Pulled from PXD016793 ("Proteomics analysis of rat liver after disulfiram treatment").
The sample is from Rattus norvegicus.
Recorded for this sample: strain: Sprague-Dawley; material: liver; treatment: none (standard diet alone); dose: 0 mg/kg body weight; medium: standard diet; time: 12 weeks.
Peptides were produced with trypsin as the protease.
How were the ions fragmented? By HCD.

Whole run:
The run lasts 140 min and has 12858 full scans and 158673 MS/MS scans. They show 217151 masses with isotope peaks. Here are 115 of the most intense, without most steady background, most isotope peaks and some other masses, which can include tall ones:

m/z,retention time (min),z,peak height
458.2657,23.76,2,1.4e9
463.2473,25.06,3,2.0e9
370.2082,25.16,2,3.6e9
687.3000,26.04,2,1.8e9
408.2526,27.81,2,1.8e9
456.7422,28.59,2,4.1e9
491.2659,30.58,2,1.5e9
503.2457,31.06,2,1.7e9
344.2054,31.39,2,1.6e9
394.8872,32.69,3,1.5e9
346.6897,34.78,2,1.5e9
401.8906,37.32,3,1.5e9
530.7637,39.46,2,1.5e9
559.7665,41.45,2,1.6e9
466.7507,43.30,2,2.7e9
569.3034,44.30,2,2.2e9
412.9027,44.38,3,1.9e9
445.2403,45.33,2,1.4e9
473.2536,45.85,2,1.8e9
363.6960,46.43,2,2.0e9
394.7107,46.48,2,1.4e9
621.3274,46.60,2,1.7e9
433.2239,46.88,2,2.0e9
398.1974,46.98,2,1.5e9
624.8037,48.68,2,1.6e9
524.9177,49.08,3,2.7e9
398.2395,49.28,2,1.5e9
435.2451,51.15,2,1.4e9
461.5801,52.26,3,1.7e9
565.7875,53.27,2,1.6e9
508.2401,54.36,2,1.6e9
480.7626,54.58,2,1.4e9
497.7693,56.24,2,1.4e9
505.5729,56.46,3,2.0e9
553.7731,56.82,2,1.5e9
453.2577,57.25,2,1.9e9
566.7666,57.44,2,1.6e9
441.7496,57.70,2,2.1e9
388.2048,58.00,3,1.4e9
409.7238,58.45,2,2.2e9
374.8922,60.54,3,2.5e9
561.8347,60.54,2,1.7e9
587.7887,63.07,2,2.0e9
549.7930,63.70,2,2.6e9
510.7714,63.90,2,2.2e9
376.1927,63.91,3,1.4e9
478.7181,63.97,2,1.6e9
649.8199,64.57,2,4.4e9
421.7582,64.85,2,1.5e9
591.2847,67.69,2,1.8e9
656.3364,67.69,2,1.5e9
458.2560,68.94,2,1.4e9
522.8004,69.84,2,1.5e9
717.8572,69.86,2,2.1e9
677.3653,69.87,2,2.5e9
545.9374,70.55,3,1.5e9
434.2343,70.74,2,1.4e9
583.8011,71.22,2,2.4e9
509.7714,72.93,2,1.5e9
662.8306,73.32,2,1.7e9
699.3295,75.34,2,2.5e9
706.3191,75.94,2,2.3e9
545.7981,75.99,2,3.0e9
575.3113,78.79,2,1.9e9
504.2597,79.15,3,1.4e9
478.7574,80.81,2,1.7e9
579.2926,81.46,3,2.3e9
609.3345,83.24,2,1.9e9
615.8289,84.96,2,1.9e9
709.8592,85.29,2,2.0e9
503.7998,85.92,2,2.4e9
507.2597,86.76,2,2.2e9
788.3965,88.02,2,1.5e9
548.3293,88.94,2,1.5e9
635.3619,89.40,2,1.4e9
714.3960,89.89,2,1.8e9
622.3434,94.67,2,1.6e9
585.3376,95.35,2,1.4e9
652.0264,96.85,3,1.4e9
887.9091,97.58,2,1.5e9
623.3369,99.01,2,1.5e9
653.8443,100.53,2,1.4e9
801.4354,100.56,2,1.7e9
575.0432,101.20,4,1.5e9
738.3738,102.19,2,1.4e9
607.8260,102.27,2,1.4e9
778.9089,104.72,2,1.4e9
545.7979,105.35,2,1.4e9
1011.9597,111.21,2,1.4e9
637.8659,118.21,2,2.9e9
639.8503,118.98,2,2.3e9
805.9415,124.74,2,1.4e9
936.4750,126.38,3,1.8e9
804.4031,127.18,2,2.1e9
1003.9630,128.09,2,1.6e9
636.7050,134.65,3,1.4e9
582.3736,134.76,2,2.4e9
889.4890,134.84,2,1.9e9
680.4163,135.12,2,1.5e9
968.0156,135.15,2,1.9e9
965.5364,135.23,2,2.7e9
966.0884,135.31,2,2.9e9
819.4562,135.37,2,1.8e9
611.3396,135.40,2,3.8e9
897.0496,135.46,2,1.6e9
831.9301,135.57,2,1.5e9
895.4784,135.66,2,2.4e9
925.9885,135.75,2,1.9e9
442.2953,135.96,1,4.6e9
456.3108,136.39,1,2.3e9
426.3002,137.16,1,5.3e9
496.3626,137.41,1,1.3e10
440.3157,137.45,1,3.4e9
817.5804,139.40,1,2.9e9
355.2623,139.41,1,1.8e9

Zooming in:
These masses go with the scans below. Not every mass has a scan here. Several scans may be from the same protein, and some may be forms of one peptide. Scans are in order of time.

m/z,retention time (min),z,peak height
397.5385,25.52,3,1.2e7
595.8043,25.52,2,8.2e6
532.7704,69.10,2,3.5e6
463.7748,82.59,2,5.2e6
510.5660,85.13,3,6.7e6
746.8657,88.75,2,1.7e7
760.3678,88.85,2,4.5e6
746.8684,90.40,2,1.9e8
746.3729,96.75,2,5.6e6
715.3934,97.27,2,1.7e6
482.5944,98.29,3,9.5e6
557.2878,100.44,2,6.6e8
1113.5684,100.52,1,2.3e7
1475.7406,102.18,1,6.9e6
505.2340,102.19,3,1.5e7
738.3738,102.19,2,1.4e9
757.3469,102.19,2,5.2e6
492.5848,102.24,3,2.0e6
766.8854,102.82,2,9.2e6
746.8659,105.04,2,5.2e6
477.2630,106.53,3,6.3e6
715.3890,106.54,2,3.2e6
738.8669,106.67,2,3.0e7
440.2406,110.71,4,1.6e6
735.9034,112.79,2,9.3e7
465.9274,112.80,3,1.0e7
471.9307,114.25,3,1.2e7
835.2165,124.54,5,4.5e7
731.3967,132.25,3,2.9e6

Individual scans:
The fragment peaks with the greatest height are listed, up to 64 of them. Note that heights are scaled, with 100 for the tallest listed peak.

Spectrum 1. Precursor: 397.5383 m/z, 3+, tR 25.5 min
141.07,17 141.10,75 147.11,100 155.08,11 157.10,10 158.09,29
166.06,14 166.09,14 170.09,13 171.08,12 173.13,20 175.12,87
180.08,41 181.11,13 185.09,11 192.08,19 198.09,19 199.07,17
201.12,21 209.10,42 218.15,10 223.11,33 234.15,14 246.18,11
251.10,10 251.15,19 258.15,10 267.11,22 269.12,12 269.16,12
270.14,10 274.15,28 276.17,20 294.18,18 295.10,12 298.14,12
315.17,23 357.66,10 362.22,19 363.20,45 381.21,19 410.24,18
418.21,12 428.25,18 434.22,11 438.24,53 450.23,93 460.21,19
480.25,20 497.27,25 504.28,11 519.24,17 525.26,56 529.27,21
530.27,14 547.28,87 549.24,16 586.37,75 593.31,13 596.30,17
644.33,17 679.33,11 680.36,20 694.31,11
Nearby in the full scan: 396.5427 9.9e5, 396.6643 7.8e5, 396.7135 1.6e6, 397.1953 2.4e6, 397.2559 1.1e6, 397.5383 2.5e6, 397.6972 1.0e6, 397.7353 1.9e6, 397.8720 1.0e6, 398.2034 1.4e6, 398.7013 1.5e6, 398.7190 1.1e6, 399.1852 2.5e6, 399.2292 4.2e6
Assignment: K[+57.0215]ELSEPSSTR [0.45]; [+57.0215]-KELSEPSSTR [0.25]; KE[+57.0215]LSEPSSTR [0.05]
Positional isomers that this scan does not fully resolve.
Source protein: Carbamoyl-phosphate synthase [ammonia], mitochondrial (Cps1, P07756), if the peptide is right
Assignments, taking the likeliest candidate:
175.12: y1
276.17: y2
363.20: y3
450.23: y4
547.28: y5
274.15: y5(2+)
315.17: b2
428.25: b3
258.15: b4(2+)
644.33: b5
158.09: y1-17
529.27: y5-18
298.14: b2-17
410.24: b3-18
497.27: b4-18

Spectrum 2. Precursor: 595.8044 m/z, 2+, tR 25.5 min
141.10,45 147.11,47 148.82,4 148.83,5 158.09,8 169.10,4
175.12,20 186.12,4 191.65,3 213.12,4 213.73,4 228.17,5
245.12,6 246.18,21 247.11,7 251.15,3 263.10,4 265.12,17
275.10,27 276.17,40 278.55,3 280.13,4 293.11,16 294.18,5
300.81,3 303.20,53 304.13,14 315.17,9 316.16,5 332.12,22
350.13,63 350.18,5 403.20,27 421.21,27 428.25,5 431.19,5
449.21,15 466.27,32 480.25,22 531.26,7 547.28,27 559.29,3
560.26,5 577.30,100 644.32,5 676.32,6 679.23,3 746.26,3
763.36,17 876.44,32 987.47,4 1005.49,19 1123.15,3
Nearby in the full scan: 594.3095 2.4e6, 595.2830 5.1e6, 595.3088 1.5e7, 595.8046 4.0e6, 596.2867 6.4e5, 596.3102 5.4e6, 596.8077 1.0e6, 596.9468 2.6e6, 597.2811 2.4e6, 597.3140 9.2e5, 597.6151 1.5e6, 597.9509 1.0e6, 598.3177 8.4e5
Assignment: K[+57.0215]ELSEPSSTR [0.75]; [+57.0215]-KELSEPSSTR [0.10]
Positional isomers that this scan does not fully resolve.
Source protein: Carbamoyl-phosphate synthase [ammonia], mitochondrial (Cps1, P07756)
Assignments, taking the likeliest candidate:
175.12: y1
276.17: y2
547.28: y5
676.32: y6
763.36: y7
876.44: y8
1005.49: y9
315.17: b2
428.25: b3
644.32: b5
158.09: y1-17
987.47: y9-18

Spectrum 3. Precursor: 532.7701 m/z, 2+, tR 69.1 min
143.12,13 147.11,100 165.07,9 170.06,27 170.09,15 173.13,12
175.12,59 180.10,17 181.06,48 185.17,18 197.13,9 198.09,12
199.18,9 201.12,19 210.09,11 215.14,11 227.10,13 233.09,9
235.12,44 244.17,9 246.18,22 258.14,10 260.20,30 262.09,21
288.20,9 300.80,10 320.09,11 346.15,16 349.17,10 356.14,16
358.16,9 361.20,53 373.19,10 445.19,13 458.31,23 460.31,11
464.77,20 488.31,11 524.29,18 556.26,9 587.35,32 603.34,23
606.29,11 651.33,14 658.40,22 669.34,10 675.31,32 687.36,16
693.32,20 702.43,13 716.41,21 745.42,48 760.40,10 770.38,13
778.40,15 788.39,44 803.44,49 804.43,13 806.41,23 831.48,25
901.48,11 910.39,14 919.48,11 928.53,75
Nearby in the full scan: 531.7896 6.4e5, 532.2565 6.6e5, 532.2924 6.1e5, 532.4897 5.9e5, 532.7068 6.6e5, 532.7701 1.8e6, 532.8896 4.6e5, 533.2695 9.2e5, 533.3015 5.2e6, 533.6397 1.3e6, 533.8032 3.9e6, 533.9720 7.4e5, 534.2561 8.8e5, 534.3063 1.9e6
Assignment: NM[+15.9949]SLDEIVK [0.99]
Source protein: Carbamoyl-phosphate synthase [ammonia], mitochondrial (Cps1, P07756)
Assignments:
147.11: y1
246.18: y2
488.31: y4
603.34: y5
716.41: y6
803.44: y7
262.09: b2
198.09: b2-64

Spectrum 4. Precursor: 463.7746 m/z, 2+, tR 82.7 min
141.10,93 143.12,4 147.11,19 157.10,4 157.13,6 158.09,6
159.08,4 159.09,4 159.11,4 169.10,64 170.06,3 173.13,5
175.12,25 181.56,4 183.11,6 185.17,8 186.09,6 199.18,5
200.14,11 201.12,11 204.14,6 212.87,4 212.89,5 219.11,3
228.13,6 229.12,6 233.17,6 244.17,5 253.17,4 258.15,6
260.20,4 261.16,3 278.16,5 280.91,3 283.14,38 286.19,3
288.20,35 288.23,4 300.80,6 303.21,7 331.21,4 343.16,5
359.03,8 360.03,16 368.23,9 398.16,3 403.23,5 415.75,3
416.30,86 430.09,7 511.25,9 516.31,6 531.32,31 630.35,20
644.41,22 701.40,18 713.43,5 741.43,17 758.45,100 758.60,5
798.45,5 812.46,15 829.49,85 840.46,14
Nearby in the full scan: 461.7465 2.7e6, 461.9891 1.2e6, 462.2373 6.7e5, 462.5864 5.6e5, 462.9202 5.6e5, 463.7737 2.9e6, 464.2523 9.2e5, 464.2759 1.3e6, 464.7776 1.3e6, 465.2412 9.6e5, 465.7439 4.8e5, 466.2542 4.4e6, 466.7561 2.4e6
Assignment: PANLDLRK [0.99]
Source protein: Carbamoyl-phosphate synthase [ammonia], mitochondrial (Cps1, P07756)
Assignments:
147.11: y1
303.21: y2
416.30: y3
531.32: y4
644.41: y5
758.45: y6
829.49: y7
169.10: b2
283.14: b3
511.25: b5
286.19: y2-17
741.43: y6-17
812.46: y7-17
141.10: a2
158.09: int(AN-28)
186.09: int(AN)
200.14: int(NL-28)
201.12: int(LD-28)
228.13: int(NL)
229.12: int(LD)
343.16: int(NLD)

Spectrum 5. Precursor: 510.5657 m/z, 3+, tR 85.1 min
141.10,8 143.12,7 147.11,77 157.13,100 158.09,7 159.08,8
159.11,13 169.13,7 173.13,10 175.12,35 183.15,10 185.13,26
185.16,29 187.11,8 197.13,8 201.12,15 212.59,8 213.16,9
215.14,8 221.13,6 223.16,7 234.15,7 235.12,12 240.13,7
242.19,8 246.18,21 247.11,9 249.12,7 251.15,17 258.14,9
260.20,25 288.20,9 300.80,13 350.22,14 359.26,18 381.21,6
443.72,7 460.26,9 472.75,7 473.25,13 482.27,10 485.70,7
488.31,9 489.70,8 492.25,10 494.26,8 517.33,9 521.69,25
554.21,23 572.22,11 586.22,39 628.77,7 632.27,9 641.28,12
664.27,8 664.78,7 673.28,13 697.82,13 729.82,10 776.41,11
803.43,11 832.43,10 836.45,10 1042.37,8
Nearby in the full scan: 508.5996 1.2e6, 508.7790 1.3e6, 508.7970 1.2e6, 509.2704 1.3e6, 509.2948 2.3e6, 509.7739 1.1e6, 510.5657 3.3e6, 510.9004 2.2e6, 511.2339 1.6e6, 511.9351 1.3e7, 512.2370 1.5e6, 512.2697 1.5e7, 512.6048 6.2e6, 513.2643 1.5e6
Relative to scan 3, this peptide measures about 465.15 Da heavier. The peaks in common include that scan's y1, y2 and y4.
Assignment: ALENNM[+15.9949]SLDEIVK and a calcium ion in place of two protons (+37.947 Da), position not fixed by the fragments [0.90]
Source protein: Carbamoyl-phosphate synthase [ammonia], mitochondrial (Cps1, P07756)
Assignments:
147.11: y1
246.18: y2
359.26: y3
488.31: y4
641.28: y5
673.28: y11(2+)
729.82: y12(2+)
185.13: b2
1042.37: b9
664.27: y11-18(2+)
697.82: y12-64(2+)
157.13: a2

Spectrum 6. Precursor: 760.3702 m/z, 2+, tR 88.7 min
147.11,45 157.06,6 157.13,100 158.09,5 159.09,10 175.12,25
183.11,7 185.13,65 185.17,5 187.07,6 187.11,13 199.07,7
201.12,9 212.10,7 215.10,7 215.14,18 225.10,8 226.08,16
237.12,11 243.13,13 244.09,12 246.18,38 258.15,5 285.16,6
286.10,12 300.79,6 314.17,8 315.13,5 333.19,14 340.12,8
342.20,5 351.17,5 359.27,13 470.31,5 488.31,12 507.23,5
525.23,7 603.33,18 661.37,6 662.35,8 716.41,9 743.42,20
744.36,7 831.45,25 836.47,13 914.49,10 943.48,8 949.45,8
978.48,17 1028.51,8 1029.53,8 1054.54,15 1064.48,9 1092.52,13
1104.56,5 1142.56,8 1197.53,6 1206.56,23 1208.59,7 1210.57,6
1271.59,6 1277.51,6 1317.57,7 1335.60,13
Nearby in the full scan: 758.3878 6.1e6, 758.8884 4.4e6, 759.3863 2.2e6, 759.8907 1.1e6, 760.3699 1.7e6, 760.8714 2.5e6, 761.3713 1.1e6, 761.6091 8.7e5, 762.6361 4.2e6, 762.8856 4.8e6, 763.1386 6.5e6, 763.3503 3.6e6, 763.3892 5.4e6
Compared with scan 5, the neutral mass is about 9.95 Da lighter. Shared peaks include scan 5's b2, y1, y2, y3 and y4.
Assignment: ALENNM[+15.9949]S[+27.9949]LDEIVK [0.90]
Source protein: Carbamoyl-phosphate synthase [ammonia], mitochondrial (Cps1, P07756)
Assignments:
147.11: y1
246.18: y2
359.27: y3
488.31: y4
603.33: y5
831.45: y7
978.48: y8
1092.52: y9
1206.56: y10
1335.60: y11
185.13: b2
314.17: b3
914.49: y8-64
1142.56: y10-64
525.23: b5-17
157.13: a2
215.14: int(LE-28)
226.08: int(EN-18)
243.13: int(LE)
244.09: int(EN)

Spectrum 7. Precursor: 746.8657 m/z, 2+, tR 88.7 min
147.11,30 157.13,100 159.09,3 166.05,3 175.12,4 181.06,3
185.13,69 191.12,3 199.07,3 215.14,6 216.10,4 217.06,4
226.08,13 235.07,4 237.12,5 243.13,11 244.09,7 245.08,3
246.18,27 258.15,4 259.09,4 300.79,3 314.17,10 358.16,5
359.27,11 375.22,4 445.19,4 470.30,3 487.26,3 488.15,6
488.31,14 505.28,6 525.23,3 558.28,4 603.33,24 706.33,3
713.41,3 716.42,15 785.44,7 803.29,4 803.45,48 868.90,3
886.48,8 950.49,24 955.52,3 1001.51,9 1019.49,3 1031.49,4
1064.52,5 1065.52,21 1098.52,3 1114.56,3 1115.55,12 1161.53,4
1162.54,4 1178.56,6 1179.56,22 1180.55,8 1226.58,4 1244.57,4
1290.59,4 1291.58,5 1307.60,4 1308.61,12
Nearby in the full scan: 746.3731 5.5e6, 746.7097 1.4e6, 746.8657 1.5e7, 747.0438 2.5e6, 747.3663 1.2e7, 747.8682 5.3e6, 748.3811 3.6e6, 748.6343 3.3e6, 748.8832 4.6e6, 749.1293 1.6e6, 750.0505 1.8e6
Relative to scan 6, this peptide measures about 27.01 Da lighter. The peaks in common include scan 6's b2, b3, y1, y2, y3, y4 and y5. Moved by the same mass: scan 6's y9 to 1065.52, y10 to 1179.56, y11 to 1308.61.
Assignment: ALENN[+0.9840]M[+15.9949]SLDEIVK [0.85]; ALEN[+0.9840]NM[+15.9949]SLDEIVK [0.10]
Positional isomers that this scan does not fully resolve.
Source protein: Carbamoyl-phosphate synthase [ammonia], mitochondrial (Cps1, P07756)
Assignments, taking the likeliest candidate:
147.11: y1
246.18: y2
359.27: y3
488.31: y4
603.33: y5
716.42: y6
803.45: y7
950.49: y8
1065.52: y9
1179.56: y10
1308.61: y11
185.13: b2
314.17: b3
470.30: y4-18
785.44: y7-18
886.48: y8-64
1001.51: y9-64
1162.54: y10-17
1290.59: y11-18
1291.58: y11-17
525.23: b5-18
157.13: a2
215.14: int(LE-28)
216.10: int(EN-28)
217.06: int(M[+15.9949]S-18)
226.08: int(EN-18)
235.07: int(M[+15.9949]S)
243.13: int(LE)
244.09: int(EN)
245.08: int(DE)
358.16: int(LDE)

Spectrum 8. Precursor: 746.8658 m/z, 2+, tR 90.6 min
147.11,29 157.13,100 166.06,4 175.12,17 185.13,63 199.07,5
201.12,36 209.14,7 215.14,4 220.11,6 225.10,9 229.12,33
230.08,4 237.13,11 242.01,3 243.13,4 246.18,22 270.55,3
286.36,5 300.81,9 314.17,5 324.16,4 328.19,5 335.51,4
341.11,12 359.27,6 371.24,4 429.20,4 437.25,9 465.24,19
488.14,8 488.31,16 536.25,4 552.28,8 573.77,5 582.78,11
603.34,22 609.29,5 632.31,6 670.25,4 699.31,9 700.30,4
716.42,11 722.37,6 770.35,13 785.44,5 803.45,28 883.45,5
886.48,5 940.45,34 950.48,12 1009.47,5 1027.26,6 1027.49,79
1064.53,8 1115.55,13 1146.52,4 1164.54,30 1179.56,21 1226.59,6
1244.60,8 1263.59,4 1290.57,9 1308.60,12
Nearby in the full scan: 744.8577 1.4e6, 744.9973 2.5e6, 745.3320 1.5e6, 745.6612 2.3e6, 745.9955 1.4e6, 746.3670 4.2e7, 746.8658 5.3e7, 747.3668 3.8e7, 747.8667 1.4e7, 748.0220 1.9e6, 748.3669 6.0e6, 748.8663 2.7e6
The same precursor as scan 7, but 2 min later. A modification may sit on another residue here, which would move the fragments between the two sites. The peaks in common include scan 7's y3, y4, y5, y6, y7, y8, y10 and y11.
Assignment: ALEN[+0.9840]NM[+15.9949]SLDEIVK [0.99]
Source protein: Carbamoyl-phosphate synthase [ammonia], mitochondrial (Cps1, P07756)
Assignments:
147.11: y1
246.18: y2
359.27: y3
488.31: y4
603.34: y5
716.42: y6
803.45: y7
950.48: y8
1064.53: y9
1179.56: y10
1308.60: y11
185.13: b2
314.17: b3
429.20: b4
785.44: y7-18
886.48: y8-64
1115.55: y10-64
1244.60: y11-64
1290.57: y11-18
157.13: a2
201.12: int(SL)
215.14: int(LE-28)
229.12: int(LD)
230.08: int(N[+0.9840]N)
243.13: int(LE)

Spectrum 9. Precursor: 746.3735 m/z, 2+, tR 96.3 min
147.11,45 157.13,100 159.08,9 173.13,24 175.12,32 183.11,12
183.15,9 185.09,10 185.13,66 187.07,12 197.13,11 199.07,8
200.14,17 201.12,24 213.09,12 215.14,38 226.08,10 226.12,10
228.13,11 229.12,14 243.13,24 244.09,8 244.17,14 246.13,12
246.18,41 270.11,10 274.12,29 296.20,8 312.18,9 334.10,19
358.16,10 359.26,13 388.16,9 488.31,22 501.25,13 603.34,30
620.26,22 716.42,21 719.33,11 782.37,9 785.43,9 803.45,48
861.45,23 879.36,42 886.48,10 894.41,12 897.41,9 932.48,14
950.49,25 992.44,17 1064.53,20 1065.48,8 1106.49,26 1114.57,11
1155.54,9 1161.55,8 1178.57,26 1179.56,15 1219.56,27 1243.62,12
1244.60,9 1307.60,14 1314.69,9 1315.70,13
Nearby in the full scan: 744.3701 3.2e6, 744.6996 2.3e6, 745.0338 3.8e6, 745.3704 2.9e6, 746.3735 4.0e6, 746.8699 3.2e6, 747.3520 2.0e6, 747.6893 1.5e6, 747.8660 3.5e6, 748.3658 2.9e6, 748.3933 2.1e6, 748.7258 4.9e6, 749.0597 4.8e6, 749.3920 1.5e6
Against scan 7, the neutral mass is about 0.98 Da lighter. Shared peaks include scan 7's y1, y2, y3, y4, y5, y6, y7 and y8. Moved by the same mass: scan 7's y9 to 1064.53, y10 to 1178.57, y11 to 1307.60.
Assignment: ALENNM[+15.9949]SLDEIVK [0.99]
Source protein: Carbamoyl-phosphate synthase [ammonia], mitochondrial (Cps1, P07756)
Assignments:
147.11: y1
246.18: y2
359.26: y3
488.31: y4
603.34: y5
716.42: y6
803.45: y7
950.49: y8
1064.53: y9
1178.57: y10
1307.60: y11
185.13: b2
886.48: y8-64
932.48: y8-18
1114.57: y10-64
1161.55: y10-17
1243.62: y11-64
157.13: a2
173.13: int(SL-28)
183.11: int(SL-18)
201.12: int(SL)
215.14: int(LE-28)
226.08: int(EN-18)
229.12: int(LD)
243.13: int(LE)
244.09: int(EN)
358.16: int(LDE)
Looks chimeric with: LC[+57.0215]LNIC[+57.0215]VGESGDR (2+, m/z 746.85): y1 175.12, b2 274.12, y6 620.26, y7 719.33, y8 879.36, y9 992.44, y10 1106.49

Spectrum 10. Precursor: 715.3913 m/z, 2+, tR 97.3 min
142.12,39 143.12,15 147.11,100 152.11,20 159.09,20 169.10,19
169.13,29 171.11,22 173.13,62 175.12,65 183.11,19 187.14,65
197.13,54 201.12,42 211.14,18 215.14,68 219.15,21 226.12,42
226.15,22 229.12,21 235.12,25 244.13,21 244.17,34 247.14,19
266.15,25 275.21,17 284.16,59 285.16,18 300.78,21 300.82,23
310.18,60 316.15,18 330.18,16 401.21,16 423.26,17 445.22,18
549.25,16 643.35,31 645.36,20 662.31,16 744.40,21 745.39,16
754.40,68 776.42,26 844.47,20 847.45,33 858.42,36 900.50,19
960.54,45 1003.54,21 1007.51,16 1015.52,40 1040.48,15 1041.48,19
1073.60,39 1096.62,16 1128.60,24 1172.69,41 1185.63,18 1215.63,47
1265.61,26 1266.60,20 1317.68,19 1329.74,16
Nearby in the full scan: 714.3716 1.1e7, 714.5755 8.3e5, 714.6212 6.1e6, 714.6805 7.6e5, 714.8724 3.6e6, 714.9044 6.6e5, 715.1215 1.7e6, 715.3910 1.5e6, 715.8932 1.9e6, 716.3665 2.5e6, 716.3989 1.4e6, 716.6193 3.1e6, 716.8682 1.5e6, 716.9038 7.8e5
Assignment: LTSIDKW[+15.9949]FLYK [0.55]
Source protein: Carbamoyl-phosphate synthase [ammonia], mitochondrial (Cps1, P07756), if the peptide is right
Assignments:
147.11: y1
310.18: y2
423.26: y3
900.50: y6
1015.52: y7
1128.60: y8
1215.63: y9
215.14: b2
1007.51: b8
197.13: b2-18
284.16: b3-18
187.14: a2
316.15: int(SID)
159.09: immonium W

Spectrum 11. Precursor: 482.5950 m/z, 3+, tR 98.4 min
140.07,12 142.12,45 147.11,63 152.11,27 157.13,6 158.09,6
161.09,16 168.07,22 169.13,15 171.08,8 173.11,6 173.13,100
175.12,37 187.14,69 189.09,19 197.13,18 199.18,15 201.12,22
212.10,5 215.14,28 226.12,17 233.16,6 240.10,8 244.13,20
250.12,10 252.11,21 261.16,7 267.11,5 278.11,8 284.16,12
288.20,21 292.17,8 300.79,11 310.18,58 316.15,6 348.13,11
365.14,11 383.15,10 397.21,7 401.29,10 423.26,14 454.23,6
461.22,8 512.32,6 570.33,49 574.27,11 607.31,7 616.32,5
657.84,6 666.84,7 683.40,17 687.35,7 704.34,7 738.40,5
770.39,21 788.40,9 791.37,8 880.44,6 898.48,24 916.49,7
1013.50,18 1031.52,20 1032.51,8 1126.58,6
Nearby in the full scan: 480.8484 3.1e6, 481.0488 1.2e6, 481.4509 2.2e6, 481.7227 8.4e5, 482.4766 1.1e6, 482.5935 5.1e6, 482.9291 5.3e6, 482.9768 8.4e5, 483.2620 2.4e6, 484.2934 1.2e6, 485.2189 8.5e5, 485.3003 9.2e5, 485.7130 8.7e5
Assignment: LTSIDKW[+31.9898]FLYK [0.90]
Source protein: Carbamoyl-phosphate synthase [ammonia], mitochondrial (Cps1, P07756)
Assignments:
147.11: y1
310.18: y2
423.26: y3
570.33: y4
788.40: y5
916.49: y6
1031.52: y7
616.32: y9(2+)
666.84: y10(2+)
215.14: b2
292.17: y2-18
1013.50: y7-18
607.31: y9-18(2+)
657.84: y10-18(2+)
197.13: b2-18
284.16: b3-18
187.14: a2
316.15: int(SID)

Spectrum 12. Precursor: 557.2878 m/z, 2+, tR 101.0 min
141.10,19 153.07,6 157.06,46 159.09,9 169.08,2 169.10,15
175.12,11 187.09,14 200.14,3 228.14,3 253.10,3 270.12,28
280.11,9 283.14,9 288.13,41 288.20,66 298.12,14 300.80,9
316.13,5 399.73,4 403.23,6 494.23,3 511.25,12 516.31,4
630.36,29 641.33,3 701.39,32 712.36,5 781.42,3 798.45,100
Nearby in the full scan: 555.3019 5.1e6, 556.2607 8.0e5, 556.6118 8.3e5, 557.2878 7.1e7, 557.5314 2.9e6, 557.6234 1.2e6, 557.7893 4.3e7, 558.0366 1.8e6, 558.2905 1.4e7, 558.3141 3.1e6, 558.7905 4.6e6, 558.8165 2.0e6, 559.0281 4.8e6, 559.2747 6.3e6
Assignment: EWPANLDLR [0.99]
Source protein: Carbamoyl-phosphate synthase [ammonia], mitochondrial (Cps1, P07756)
Assignments:
175.12: y1
288.20: y2
403.23: y3
516.31: y4
630.36: y5
701.39: y6
798.45: y7
399.73: y7(2+)
316.13: b2
781.42: y7-17
298.12: b2-18
288.13: a2
141.10: int(PA-28)
169.10: int(PA)
200.14: int(NL-28)
228.14: int(NL)
283.14: int(PAN)
511.25: int(PANLD)
159.09: immonium W

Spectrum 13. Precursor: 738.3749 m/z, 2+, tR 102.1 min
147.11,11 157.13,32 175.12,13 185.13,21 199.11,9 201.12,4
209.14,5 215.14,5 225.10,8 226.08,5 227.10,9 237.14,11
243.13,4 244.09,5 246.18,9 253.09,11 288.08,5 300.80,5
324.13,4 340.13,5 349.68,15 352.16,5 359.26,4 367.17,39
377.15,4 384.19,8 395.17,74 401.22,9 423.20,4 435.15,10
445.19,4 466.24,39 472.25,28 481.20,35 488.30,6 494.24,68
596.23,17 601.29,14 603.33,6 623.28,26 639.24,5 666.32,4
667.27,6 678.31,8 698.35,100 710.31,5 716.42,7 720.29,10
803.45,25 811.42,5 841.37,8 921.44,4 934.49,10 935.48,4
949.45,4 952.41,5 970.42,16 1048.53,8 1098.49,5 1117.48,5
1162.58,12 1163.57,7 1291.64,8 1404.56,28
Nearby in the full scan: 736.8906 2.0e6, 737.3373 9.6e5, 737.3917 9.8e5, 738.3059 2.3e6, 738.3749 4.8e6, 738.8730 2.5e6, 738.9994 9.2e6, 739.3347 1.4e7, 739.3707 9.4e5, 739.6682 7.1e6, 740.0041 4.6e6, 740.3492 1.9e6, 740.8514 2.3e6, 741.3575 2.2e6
Compared with scan 9, this peptide measures about 16.00 Da lighter. The peaks in common include that scan's b2, y1, y2, y3, y4, y5, y6 and y7. Moved by the same mass: scan 9's y8 to 934.49, y9 to 1048.53, y10 to 1162.58.
Assignment: ALENNMSLDEIVK [0.99]
Source protein: Carbamoyl-phosphate synthase [ammonia], mitochondrial (Cps1, P07756)
Assignments:
147.11: y1
246.18: y2
359.26: y3
488.30: y4
603.33: y5
716.42: y6
803.45: y7
934.49: y8
1048.53: y9
1162.58: y10
1291.64: y11
185.13: b2
1117.48: b10
157.13: a2
445.19: int(SLDE)

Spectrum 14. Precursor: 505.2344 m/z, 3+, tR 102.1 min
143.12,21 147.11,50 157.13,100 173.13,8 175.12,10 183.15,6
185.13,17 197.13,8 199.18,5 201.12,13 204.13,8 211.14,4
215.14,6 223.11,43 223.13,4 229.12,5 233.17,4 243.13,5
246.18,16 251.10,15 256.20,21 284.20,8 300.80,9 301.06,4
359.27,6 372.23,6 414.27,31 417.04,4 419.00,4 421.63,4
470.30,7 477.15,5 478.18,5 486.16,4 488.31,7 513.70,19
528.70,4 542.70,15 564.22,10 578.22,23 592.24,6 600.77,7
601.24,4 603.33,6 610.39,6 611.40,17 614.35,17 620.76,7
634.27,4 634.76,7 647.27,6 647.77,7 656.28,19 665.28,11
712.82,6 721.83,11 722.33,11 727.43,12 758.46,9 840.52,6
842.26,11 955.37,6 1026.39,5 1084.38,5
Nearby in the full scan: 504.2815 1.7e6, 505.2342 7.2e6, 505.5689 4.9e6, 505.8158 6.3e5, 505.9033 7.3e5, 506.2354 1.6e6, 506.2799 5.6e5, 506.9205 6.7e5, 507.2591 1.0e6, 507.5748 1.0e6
Against scan 5, the neutral mass is about 15.99 Da lighter. Shared peaks include scan 5's b2, y1, y2, y3 and y4. Moved by the same mass, divided by the ion's charge: scan 5's b9 to 1026.39, y11(2+) to 665.28, y12(2+) to 721.83.
Assignment: ALENNMSLDEIVK with a calcium ion in place of two protons (+37.947 Da); the site is not settled [0.90]
Source protein: Carbamoyl-phosphate synthase [ammonia], mitochondrial (Cps1, P07756)
Assignments:
147.11: y1
246.18: y2
359.27: y3
488.31: y4
600.77: y10(2+)
665.28: y11(2+)
721.83: y12(2+)
185.13: b2
1026.39: b9
470.30: y4-18
712.82: y12-18(2+)
157.13: a2
722.33: y12(2+) iso1

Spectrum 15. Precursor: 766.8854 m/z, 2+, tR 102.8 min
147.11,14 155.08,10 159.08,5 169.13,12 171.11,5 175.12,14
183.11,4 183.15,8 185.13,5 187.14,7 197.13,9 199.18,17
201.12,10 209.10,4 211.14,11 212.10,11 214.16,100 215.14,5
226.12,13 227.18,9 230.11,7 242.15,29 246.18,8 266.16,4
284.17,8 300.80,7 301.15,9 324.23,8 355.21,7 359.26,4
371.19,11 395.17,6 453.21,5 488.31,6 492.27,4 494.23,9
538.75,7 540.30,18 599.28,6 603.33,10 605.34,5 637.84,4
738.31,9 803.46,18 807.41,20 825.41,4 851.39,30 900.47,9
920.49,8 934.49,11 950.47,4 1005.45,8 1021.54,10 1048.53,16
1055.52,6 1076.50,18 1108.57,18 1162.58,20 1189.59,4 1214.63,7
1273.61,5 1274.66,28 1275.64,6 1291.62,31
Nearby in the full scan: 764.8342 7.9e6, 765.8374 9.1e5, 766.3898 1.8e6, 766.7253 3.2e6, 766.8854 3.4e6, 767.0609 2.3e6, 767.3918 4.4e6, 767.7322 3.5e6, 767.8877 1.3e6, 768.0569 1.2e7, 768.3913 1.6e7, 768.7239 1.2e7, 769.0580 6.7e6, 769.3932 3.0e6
Relative to scan 13, this peptide measures about 57.02 Da heavier. Shared peaks include that scan's y3, y4, y5, y7, y8, y9, y10 and y11. Shifted by that mass: scan 13's b2 to 242.15.
Assignment: [+57.0215]-ALENNMSLDEIVK [0.70]
Source protein: Carbamoyl-phosphate synthase [ammonia], mitochondrial (Cps1, P07756), if the peptide is right
Assignments:
147.11: y1
246.18: y2
359.26: y3
488.31: y4
603.33: y5
803.46: y7
934.49: y8
1048.53: y9
1162.58: y10
1291.62: y11
242.15: b2
371.19: b3
599.28: b5
1273.61: y11-18
214.16: a2

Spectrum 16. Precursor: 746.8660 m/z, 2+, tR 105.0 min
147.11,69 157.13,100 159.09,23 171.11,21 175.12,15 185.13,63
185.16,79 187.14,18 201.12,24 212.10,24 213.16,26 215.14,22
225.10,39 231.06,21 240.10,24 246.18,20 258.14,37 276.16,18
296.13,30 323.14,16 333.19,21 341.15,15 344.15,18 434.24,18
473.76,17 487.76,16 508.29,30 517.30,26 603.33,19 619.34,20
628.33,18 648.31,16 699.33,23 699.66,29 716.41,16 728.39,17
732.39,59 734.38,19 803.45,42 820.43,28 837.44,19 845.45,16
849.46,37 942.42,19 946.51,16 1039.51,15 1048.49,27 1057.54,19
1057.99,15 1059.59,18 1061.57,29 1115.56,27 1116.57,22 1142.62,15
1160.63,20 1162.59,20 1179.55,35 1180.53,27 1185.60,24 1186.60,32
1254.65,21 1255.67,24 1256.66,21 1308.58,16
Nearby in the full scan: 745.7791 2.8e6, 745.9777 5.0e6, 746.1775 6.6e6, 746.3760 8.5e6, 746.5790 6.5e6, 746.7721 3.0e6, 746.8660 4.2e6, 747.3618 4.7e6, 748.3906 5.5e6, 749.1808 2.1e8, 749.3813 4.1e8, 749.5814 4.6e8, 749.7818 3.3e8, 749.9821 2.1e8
The same precursor as scan 8, but 14 min later. Shared peaks include scan 8's b2, y1, y2, y5, y6, y7 and y10.
Assignment: ALEN[+0.9840]NM[+15.9949]SLDEIVK [0.70]; ALENN[+0.9840]M[+15.9949]SLDEIVK [0.30]
Positional isomers that this scan does not fully resolve.
Source protein: Carbamoyl-phosphate synthase [ammonia], mitochondrial (Cps1, P07756)
Assignments, taking the likeliest candidate:
147.11: y1
246.18: y2
603.33: y5
716.41: y6
803.45: y7
1179.55: y10
185.13: b2
1115.56: y10-64
157.13: a2

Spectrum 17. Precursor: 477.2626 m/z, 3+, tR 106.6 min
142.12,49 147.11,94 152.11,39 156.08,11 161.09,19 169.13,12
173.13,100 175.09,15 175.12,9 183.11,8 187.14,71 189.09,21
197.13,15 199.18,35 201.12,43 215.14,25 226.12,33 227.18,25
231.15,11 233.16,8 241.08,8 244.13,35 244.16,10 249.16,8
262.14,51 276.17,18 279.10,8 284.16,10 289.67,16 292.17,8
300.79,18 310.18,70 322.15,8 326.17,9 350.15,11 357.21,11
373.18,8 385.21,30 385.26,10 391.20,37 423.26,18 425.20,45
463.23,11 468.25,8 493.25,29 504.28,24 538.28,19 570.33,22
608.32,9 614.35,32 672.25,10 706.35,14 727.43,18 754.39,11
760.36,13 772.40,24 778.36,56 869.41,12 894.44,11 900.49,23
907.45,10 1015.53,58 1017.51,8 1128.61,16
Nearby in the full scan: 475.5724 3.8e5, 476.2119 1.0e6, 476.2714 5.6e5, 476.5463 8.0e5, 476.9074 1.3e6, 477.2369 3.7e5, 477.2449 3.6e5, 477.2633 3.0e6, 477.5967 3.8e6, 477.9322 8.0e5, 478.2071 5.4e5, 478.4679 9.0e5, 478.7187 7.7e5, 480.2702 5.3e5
Against scan 11, the neutral mass is about 16.00 Da lighter. Recurring here: scan 11's b2, y1, y2, y3 and y4. Shifted by that mass, divided by the ion's charge: scan 11's y5 to 772.40, y6 to 900.49, y7 to 1015.53, y9(2+) to 608.32.
Assignment: LTSIDKW[+15.9949]FLYK [0.90]
Source protein: Carbamoyl-phosphate synthase [ammonia], mitochondrial (Cps1, P07756)
Assignments:
147.11: y1
310.18: y2
423.26: y3
570.33: y4
772.40: y5
900.49: y6
1015.53: y7
1128.61: y8
608.32: y9(2+)
215.14: b2
292.17: y2-18
197.13: b2-18
284.16: b3-18
187.14: a2
357.21: int(IDK)
463.23: int(W[+15.9949]FL)

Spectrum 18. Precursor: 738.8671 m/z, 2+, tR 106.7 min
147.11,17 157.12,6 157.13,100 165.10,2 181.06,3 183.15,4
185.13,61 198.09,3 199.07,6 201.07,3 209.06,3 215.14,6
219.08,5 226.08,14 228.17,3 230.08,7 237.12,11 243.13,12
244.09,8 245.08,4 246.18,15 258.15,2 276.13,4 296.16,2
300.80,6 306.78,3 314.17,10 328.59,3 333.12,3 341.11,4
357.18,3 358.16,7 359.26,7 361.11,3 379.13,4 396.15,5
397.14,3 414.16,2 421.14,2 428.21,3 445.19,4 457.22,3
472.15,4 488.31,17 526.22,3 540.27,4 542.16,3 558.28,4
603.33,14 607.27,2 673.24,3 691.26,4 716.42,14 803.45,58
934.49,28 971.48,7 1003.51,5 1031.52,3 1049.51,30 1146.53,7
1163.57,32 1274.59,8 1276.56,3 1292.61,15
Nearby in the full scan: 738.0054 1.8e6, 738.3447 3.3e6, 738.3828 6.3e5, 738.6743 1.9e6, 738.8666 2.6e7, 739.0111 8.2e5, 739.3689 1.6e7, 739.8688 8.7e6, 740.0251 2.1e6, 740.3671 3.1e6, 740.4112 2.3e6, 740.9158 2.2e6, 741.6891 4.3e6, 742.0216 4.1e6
Compared with scan 13, the neutral mass is about 0.98 Da heavier. Shared peaks include scan 13's y1, y2, y3, y4, y5, y6, y7 and y8. Shifted by that mass: that scan's y9 to 1049.51, y10 to 1163.57, y11 to 1292.61.
Assignment: ALENN[+0.9840]MSLDEIVK [0.99]
Source protein: Carbamoyl-phosphate synthase [ammonia], mitochondrial (Cps1, P07756)
Assignments:
147.11: y1
246.18: y2
359.26: y3
488.31: y4
603.33: y5
716.42: y6
803.45: y7
934.49: y8
1049.51: y9
1163.57: y10
1292.61: y11
185.13: b2
314.17: b3
428.21: b4
228.17: y2-18
1031.52: y9-18
1146.53: y10-17
1274.59: y11-18
296.16: b3-18
526.22: b5-17
157.13: a2
201.07: int(MS-18)
215.14: int(LE-28)
219.08: int(MS)
226.08: int(EN-18)
230.08: int(NN[+0.9840])
243.13: int(LE)
244.09: int(EN)
245.08: int(DE)
357.18: int(LEN)
358.16: int(LDE)
445.19: int(SLDE)

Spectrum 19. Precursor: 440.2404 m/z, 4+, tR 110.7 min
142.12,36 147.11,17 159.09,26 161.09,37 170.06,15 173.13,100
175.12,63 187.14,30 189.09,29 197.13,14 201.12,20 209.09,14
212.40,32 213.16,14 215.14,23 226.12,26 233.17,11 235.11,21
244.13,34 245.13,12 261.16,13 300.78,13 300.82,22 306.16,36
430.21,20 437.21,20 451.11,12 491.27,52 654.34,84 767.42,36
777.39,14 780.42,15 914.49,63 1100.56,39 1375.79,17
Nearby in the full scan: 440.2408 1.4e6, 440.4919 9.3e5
Assignment: LTSIDKWFLYK[+57.0215]MR [0.75]
Source protein: Carbamoyl-phosphate synthase [ammonia], mitochondrial (Cps1, P07756), if the peptide is right
Assignments:
175.12: y1
306.16: y2
491.27: y3
654.34: y4
767.42: y5
914.49: y6
1100.56: y7
215.14: b2
197.13: b2-18
187.14: a2
161.09: int(TS-28)
173.13: int(SI-28)
189.09: int(TS)
201.12: int(SI)
244.13: int(DK)
430.21: int(DKW)
159.09: immonium W

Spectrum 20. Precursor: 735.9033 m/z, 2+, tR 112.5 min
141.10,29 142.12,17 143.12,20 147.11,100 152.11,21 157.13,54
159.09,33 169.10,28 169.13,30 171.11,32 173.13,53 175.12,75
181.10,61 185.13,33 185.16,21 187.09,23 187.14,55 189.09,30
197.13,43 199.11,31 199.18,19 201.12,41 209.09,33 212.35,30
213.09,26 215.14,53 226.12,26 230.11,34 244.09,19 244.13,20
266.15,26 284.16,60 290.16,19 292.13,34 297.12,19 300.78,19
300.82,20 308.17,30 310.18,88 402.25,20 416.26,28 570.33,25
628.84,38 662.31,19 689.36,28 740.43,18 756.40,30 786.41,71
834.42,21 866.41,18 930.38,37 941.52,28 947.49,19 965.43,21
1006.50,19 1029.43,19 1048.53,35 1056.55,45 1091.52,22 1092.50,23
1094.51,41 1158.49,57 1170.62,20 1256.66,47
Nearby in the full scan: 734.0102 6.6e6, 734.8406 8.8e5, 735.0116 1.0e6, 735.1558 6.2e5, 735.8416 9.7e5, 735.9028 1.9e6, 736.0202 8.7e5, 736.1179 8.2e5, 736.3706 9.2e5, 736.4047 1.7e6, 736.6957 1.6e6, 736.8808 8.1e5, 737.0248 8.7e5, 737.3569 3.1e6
Relative to scan 11, this peptide measures about 25.03 Da heavier. Recurring here: scan 11's b2, y1, y2 and y4. Moved by the same mass, divided by the ion's charge: scan 11's y6 to 941.52, y7 to 1056.55, y9(2+) to 628.84.
Assignment: LTSIDK[+57.0215]WFLYK [0.75]
Source protein: Carbamoyl-phosphate synthase [ammonia], mitochondrial (Cps1, P07756), if the peptide is right
Assignments:
147.11: y1
310.18: y2
570.33: y4
756.40: y5
941.52: y6
1056.55: y7
1256.66: y9
628.84: y9(2+)
215.14: b2
1048.53: b8
197.13: b2-18
284.16: b3-18
187.14: a2
159.09: immonium W

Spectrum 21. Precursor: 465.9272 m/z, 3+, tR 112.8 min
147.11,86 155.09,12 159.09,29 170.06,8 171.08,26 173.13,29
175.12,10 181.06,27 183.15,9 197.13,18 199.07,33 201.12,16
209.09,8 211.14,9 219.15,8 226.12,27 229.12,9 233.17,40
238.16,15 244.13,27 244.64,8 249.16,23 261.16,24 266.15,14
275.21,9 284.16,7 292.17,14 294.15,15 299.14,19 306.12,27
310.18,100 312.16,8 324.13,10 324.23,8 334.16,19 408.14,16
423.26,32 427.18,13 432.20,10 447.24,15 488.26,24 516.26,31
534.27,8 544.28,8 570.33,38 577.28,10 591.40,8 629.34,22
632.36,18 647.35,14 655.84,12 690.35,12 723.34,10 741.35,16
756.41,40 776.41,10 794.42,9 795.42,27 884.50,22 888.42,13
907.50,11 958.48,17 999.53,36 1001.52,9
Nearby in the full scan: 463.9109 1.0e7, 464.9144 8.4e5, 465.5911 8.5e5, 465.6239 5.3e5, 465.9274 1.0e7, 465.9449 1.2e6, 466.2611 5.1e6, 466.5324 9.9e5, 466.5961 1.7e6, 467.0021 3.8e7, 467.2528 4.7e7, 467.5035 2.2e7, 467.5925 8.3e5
Relative to scan 17, this peptide measures about 34.01 Da lighter. Recurring here: that scan's y1, y2, y3 and y4.
Assignment: LT[-18.0106]SIDKWFLYK [0.75]; LTS[-18.0106]IDKWFLYK [0.10]
Positional isomers that this scan does not fully resolve.
Source protein: Carbamoyl-phosphate synthase [ammonia], mitochondrial (Cps1, P07756)
Assignments, taking the likeliest candidate:
147.11: y1
310.18: y2
423.26: y3
570.33: y4
756.41: y5
884.50: y6
999.53: y7
197.13: b2
284.16: b3
292.17: y2-18
266.15: b3-18
447.24: int(WFL)
577.28: int(DKWF)
159.09: immonium W

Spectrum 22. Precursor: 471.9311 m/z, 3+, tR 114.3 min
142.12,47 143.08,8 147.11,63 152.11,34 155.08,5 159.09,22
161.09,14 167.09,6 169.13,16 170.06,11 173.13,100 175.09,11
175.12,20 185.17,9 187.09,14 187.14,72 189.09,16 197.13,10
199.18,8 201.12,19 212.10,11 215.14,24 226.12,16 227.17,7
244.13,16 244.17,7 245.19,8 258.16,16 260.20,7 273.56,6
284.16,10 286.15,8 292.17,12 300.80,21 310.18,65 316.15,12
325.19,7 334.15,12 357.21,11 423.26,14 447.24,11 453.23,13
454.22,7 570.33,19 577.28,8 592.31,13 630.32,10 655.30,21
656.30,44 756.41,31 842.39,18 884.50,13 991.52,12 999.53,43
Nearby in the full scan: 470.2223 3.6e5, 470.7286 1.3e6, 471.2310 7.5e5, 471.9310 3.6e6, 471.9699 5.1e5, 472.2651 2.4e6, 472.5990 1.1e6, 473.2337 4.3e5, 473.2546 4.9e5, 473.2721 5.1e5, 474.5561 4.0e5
Against scan 17, the neutral mass is about 15.99 Da lighter. Shared peaks include scan 17's b2, y1, y2, y3 and y4. Shifted by that mass: scan 17's y5 to 756.41, y6 to 884.50, y7 to 999.53.
Assignment: LTSIDKWFLYK [0.99]
Source protein: Carbamoyl-phosphate synthase [ammonia], mitochondrial (Cps1, P07756)
Assignments:
147.11: y1
310.18: y2
423.26: y3
570.33: y4
756.41: y5
884.50: y6
999.53: y7
215.14: b2
991.52: b8
292.17: y2-18
197.13: b2-18
284.16: b3-18
187.14: a2
316.15: int(SID)
357.21: int(IDK)
447.24: int(WFL)
577.28: int(DKWF)
159.09: immonium W

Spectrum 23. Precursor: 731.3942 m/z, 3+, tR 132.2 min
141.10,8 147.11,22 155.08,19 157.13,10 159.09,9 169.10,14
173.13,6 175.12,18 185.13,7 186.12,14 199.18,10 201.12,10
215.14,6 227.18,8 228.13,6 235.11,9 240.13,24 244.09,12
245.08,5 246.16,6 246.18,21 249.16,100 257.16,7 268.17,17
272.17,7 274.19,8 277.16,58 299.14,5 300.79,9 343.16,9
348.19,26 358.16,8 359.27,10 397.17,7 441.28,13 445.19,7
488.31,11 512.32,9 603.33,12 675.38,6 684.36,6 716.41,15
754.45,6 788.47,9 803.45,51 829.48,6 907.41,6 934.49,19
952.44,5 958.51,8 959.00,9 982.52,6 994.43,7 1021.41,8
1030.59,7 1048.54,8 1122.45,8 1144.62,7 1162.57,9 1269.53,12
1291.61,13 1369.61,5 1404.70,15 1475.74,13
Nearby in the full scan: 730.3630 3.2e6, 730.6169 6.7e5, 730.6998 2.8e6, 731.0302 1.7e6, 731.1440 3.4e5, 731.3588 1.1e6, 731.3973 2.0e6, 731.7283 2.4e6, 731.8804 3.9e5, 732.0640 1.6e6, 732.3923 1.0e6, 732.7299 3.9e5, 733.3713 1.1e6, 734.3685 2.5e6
Compared with scan 13, this peptide measures about 716.43 Da heavier. The peaks in common include that scan's y4, y5, y6, y7, y8, y9, y10 and y11.
Assignment: IYAIAK[+57.0215]ALENNMSLDEIVK [0.70]
Source protein: Carbamoyl-phosphate synthase [ammonia], mitochondrial (Cps1, P07756), if the peptide is right
Assignments:
147.11: y1
246.18: y2
359.27: y3
488.31: y4
603.33: y5
716.41: y6
803.45: y7
934.49: y8
1048.54: y9
1162.57: y10
1291.61: y11
1404.70: y12
1475.74: y13
958.51: y17(2+)
277.16: b2
348.19: b3
788.47: b7
1030.59: b9
249.16: a2
157.13: int(AI-28)
173.13: int(SL-28)
185.13: int(AI)
201.12: int(SL)
235.11: int(YA)
244.09: int(EN)
245.08: int(DE)
257.16: int(AK[+57.0215])
358.16: int(LDE)
441.28: int(AIAK[+57.0215])
445.19: int(SLDE)

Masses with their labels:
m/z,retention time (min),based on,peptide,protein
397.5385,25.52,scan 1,K[+57.0215]ELSEPSSTR (only a guess),"Cps1, if the peptide is right"
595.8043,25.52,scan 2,K[+57.0215]ELSEPSSTR (site uncertain),Cps1
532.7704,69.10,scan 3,NM[+15.9949]SLDEIVK,Cps1
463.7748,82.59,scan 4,PANLDLRK,Cps1
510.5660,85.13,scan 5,ALENNM[+15.9949]SLDEIVK with a calcium ion in place of two protons (+37.947 Da); the site is not settled,Cps1
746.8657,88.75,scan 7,ALENN[+0.9840]M[+15.9949]SLDEIVK (site uncertain),Cps1
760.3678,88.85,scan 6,ALENNM[+15.9949]S[+27.9949]LDEIVK,Cps1
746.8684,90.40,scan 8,ALEN[+0.9840]NM[+15.9949]SLDEIVK,Cps1
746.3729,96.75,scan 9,ALENNM[+15.9949]SLDEIVK,Cps1
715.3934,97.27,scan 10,LTSIDKW[+15.9949]FLYK (uncertain),"Cps1, if the peptide is right"
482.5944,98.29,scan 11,LTSIDKW[+31.9898]FLYK,Cps1
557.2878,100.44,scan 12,EWPANLDLR,Cps1
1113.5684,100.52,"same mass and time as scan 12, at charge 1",EWPANLDLR,Cps1
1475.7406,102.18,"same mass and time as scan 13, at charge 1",ALENNMSLDEIVK,Cps1
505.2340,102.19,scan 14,"ALENNMSLDEIVK and a calcium ion in place of two protons (+37.947 Da), position not fixed by the fragments",Cps1
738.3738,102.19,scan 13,ALENNMSLDEIVK,Cps1
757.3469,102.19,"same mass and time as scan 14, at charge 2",ALENNMSLDEIVK + a calcium ion in place of two protons (+37.947 Da) (site open),Cps1
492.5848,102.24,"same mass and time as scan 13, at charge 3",ALENNMSLDEIVK,Cps1
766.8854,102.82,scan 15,[+57.0215]-ALENNMSLDEIVK (uncertain),"Cps1, if the peptide is right"
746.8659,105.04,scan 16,ALEN[+0.9840]NM[+15.9949]SLDEIVK (site uncertain),Cps1
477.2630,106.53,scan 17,LTSIDKW[+15.9949]FLYK,Cps1
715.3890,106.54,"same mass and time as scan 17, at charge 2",LTSIDKW[+15.9949]FLYK,Cps1
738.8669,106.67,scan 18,ALENN[+0.9840]MSLDEIVK,Cps1
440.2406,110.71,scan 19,LTSIDKWFLYK[+57.0215]MR (uncertain),"Cps1, if the peptide is right"
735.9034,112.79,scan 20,LTSIDK[+57.0215]WFLYK (uncertain),"Cps1, if the peptide is right"
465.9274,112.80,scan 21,LT[-18.0106]SIDKWFLYK (site uncertain),Cps1
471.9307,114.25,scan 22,LTSIDKWFLYK,Cps1
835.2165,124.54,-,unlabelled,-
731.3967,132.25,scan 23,IYAIAK[+57.0215]ALENNMSLDEIVK (uncertain),"Cps1, if the peptide is right"

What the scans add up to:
- Scans 2, 3, 4, 5, 6, 7, 8, 9, 11, 12, 13, 14, 16, 17, 18, 21 and 22: 6 peptides of Carbamoyl-phosphate synthase [ammonia], mitochondrial (Cps1, P07756). These scans cover residues 832-850 and 857-880 of its 1500 residues. Scans 1, 10, 15, 19, 20 and 23 may belong here too.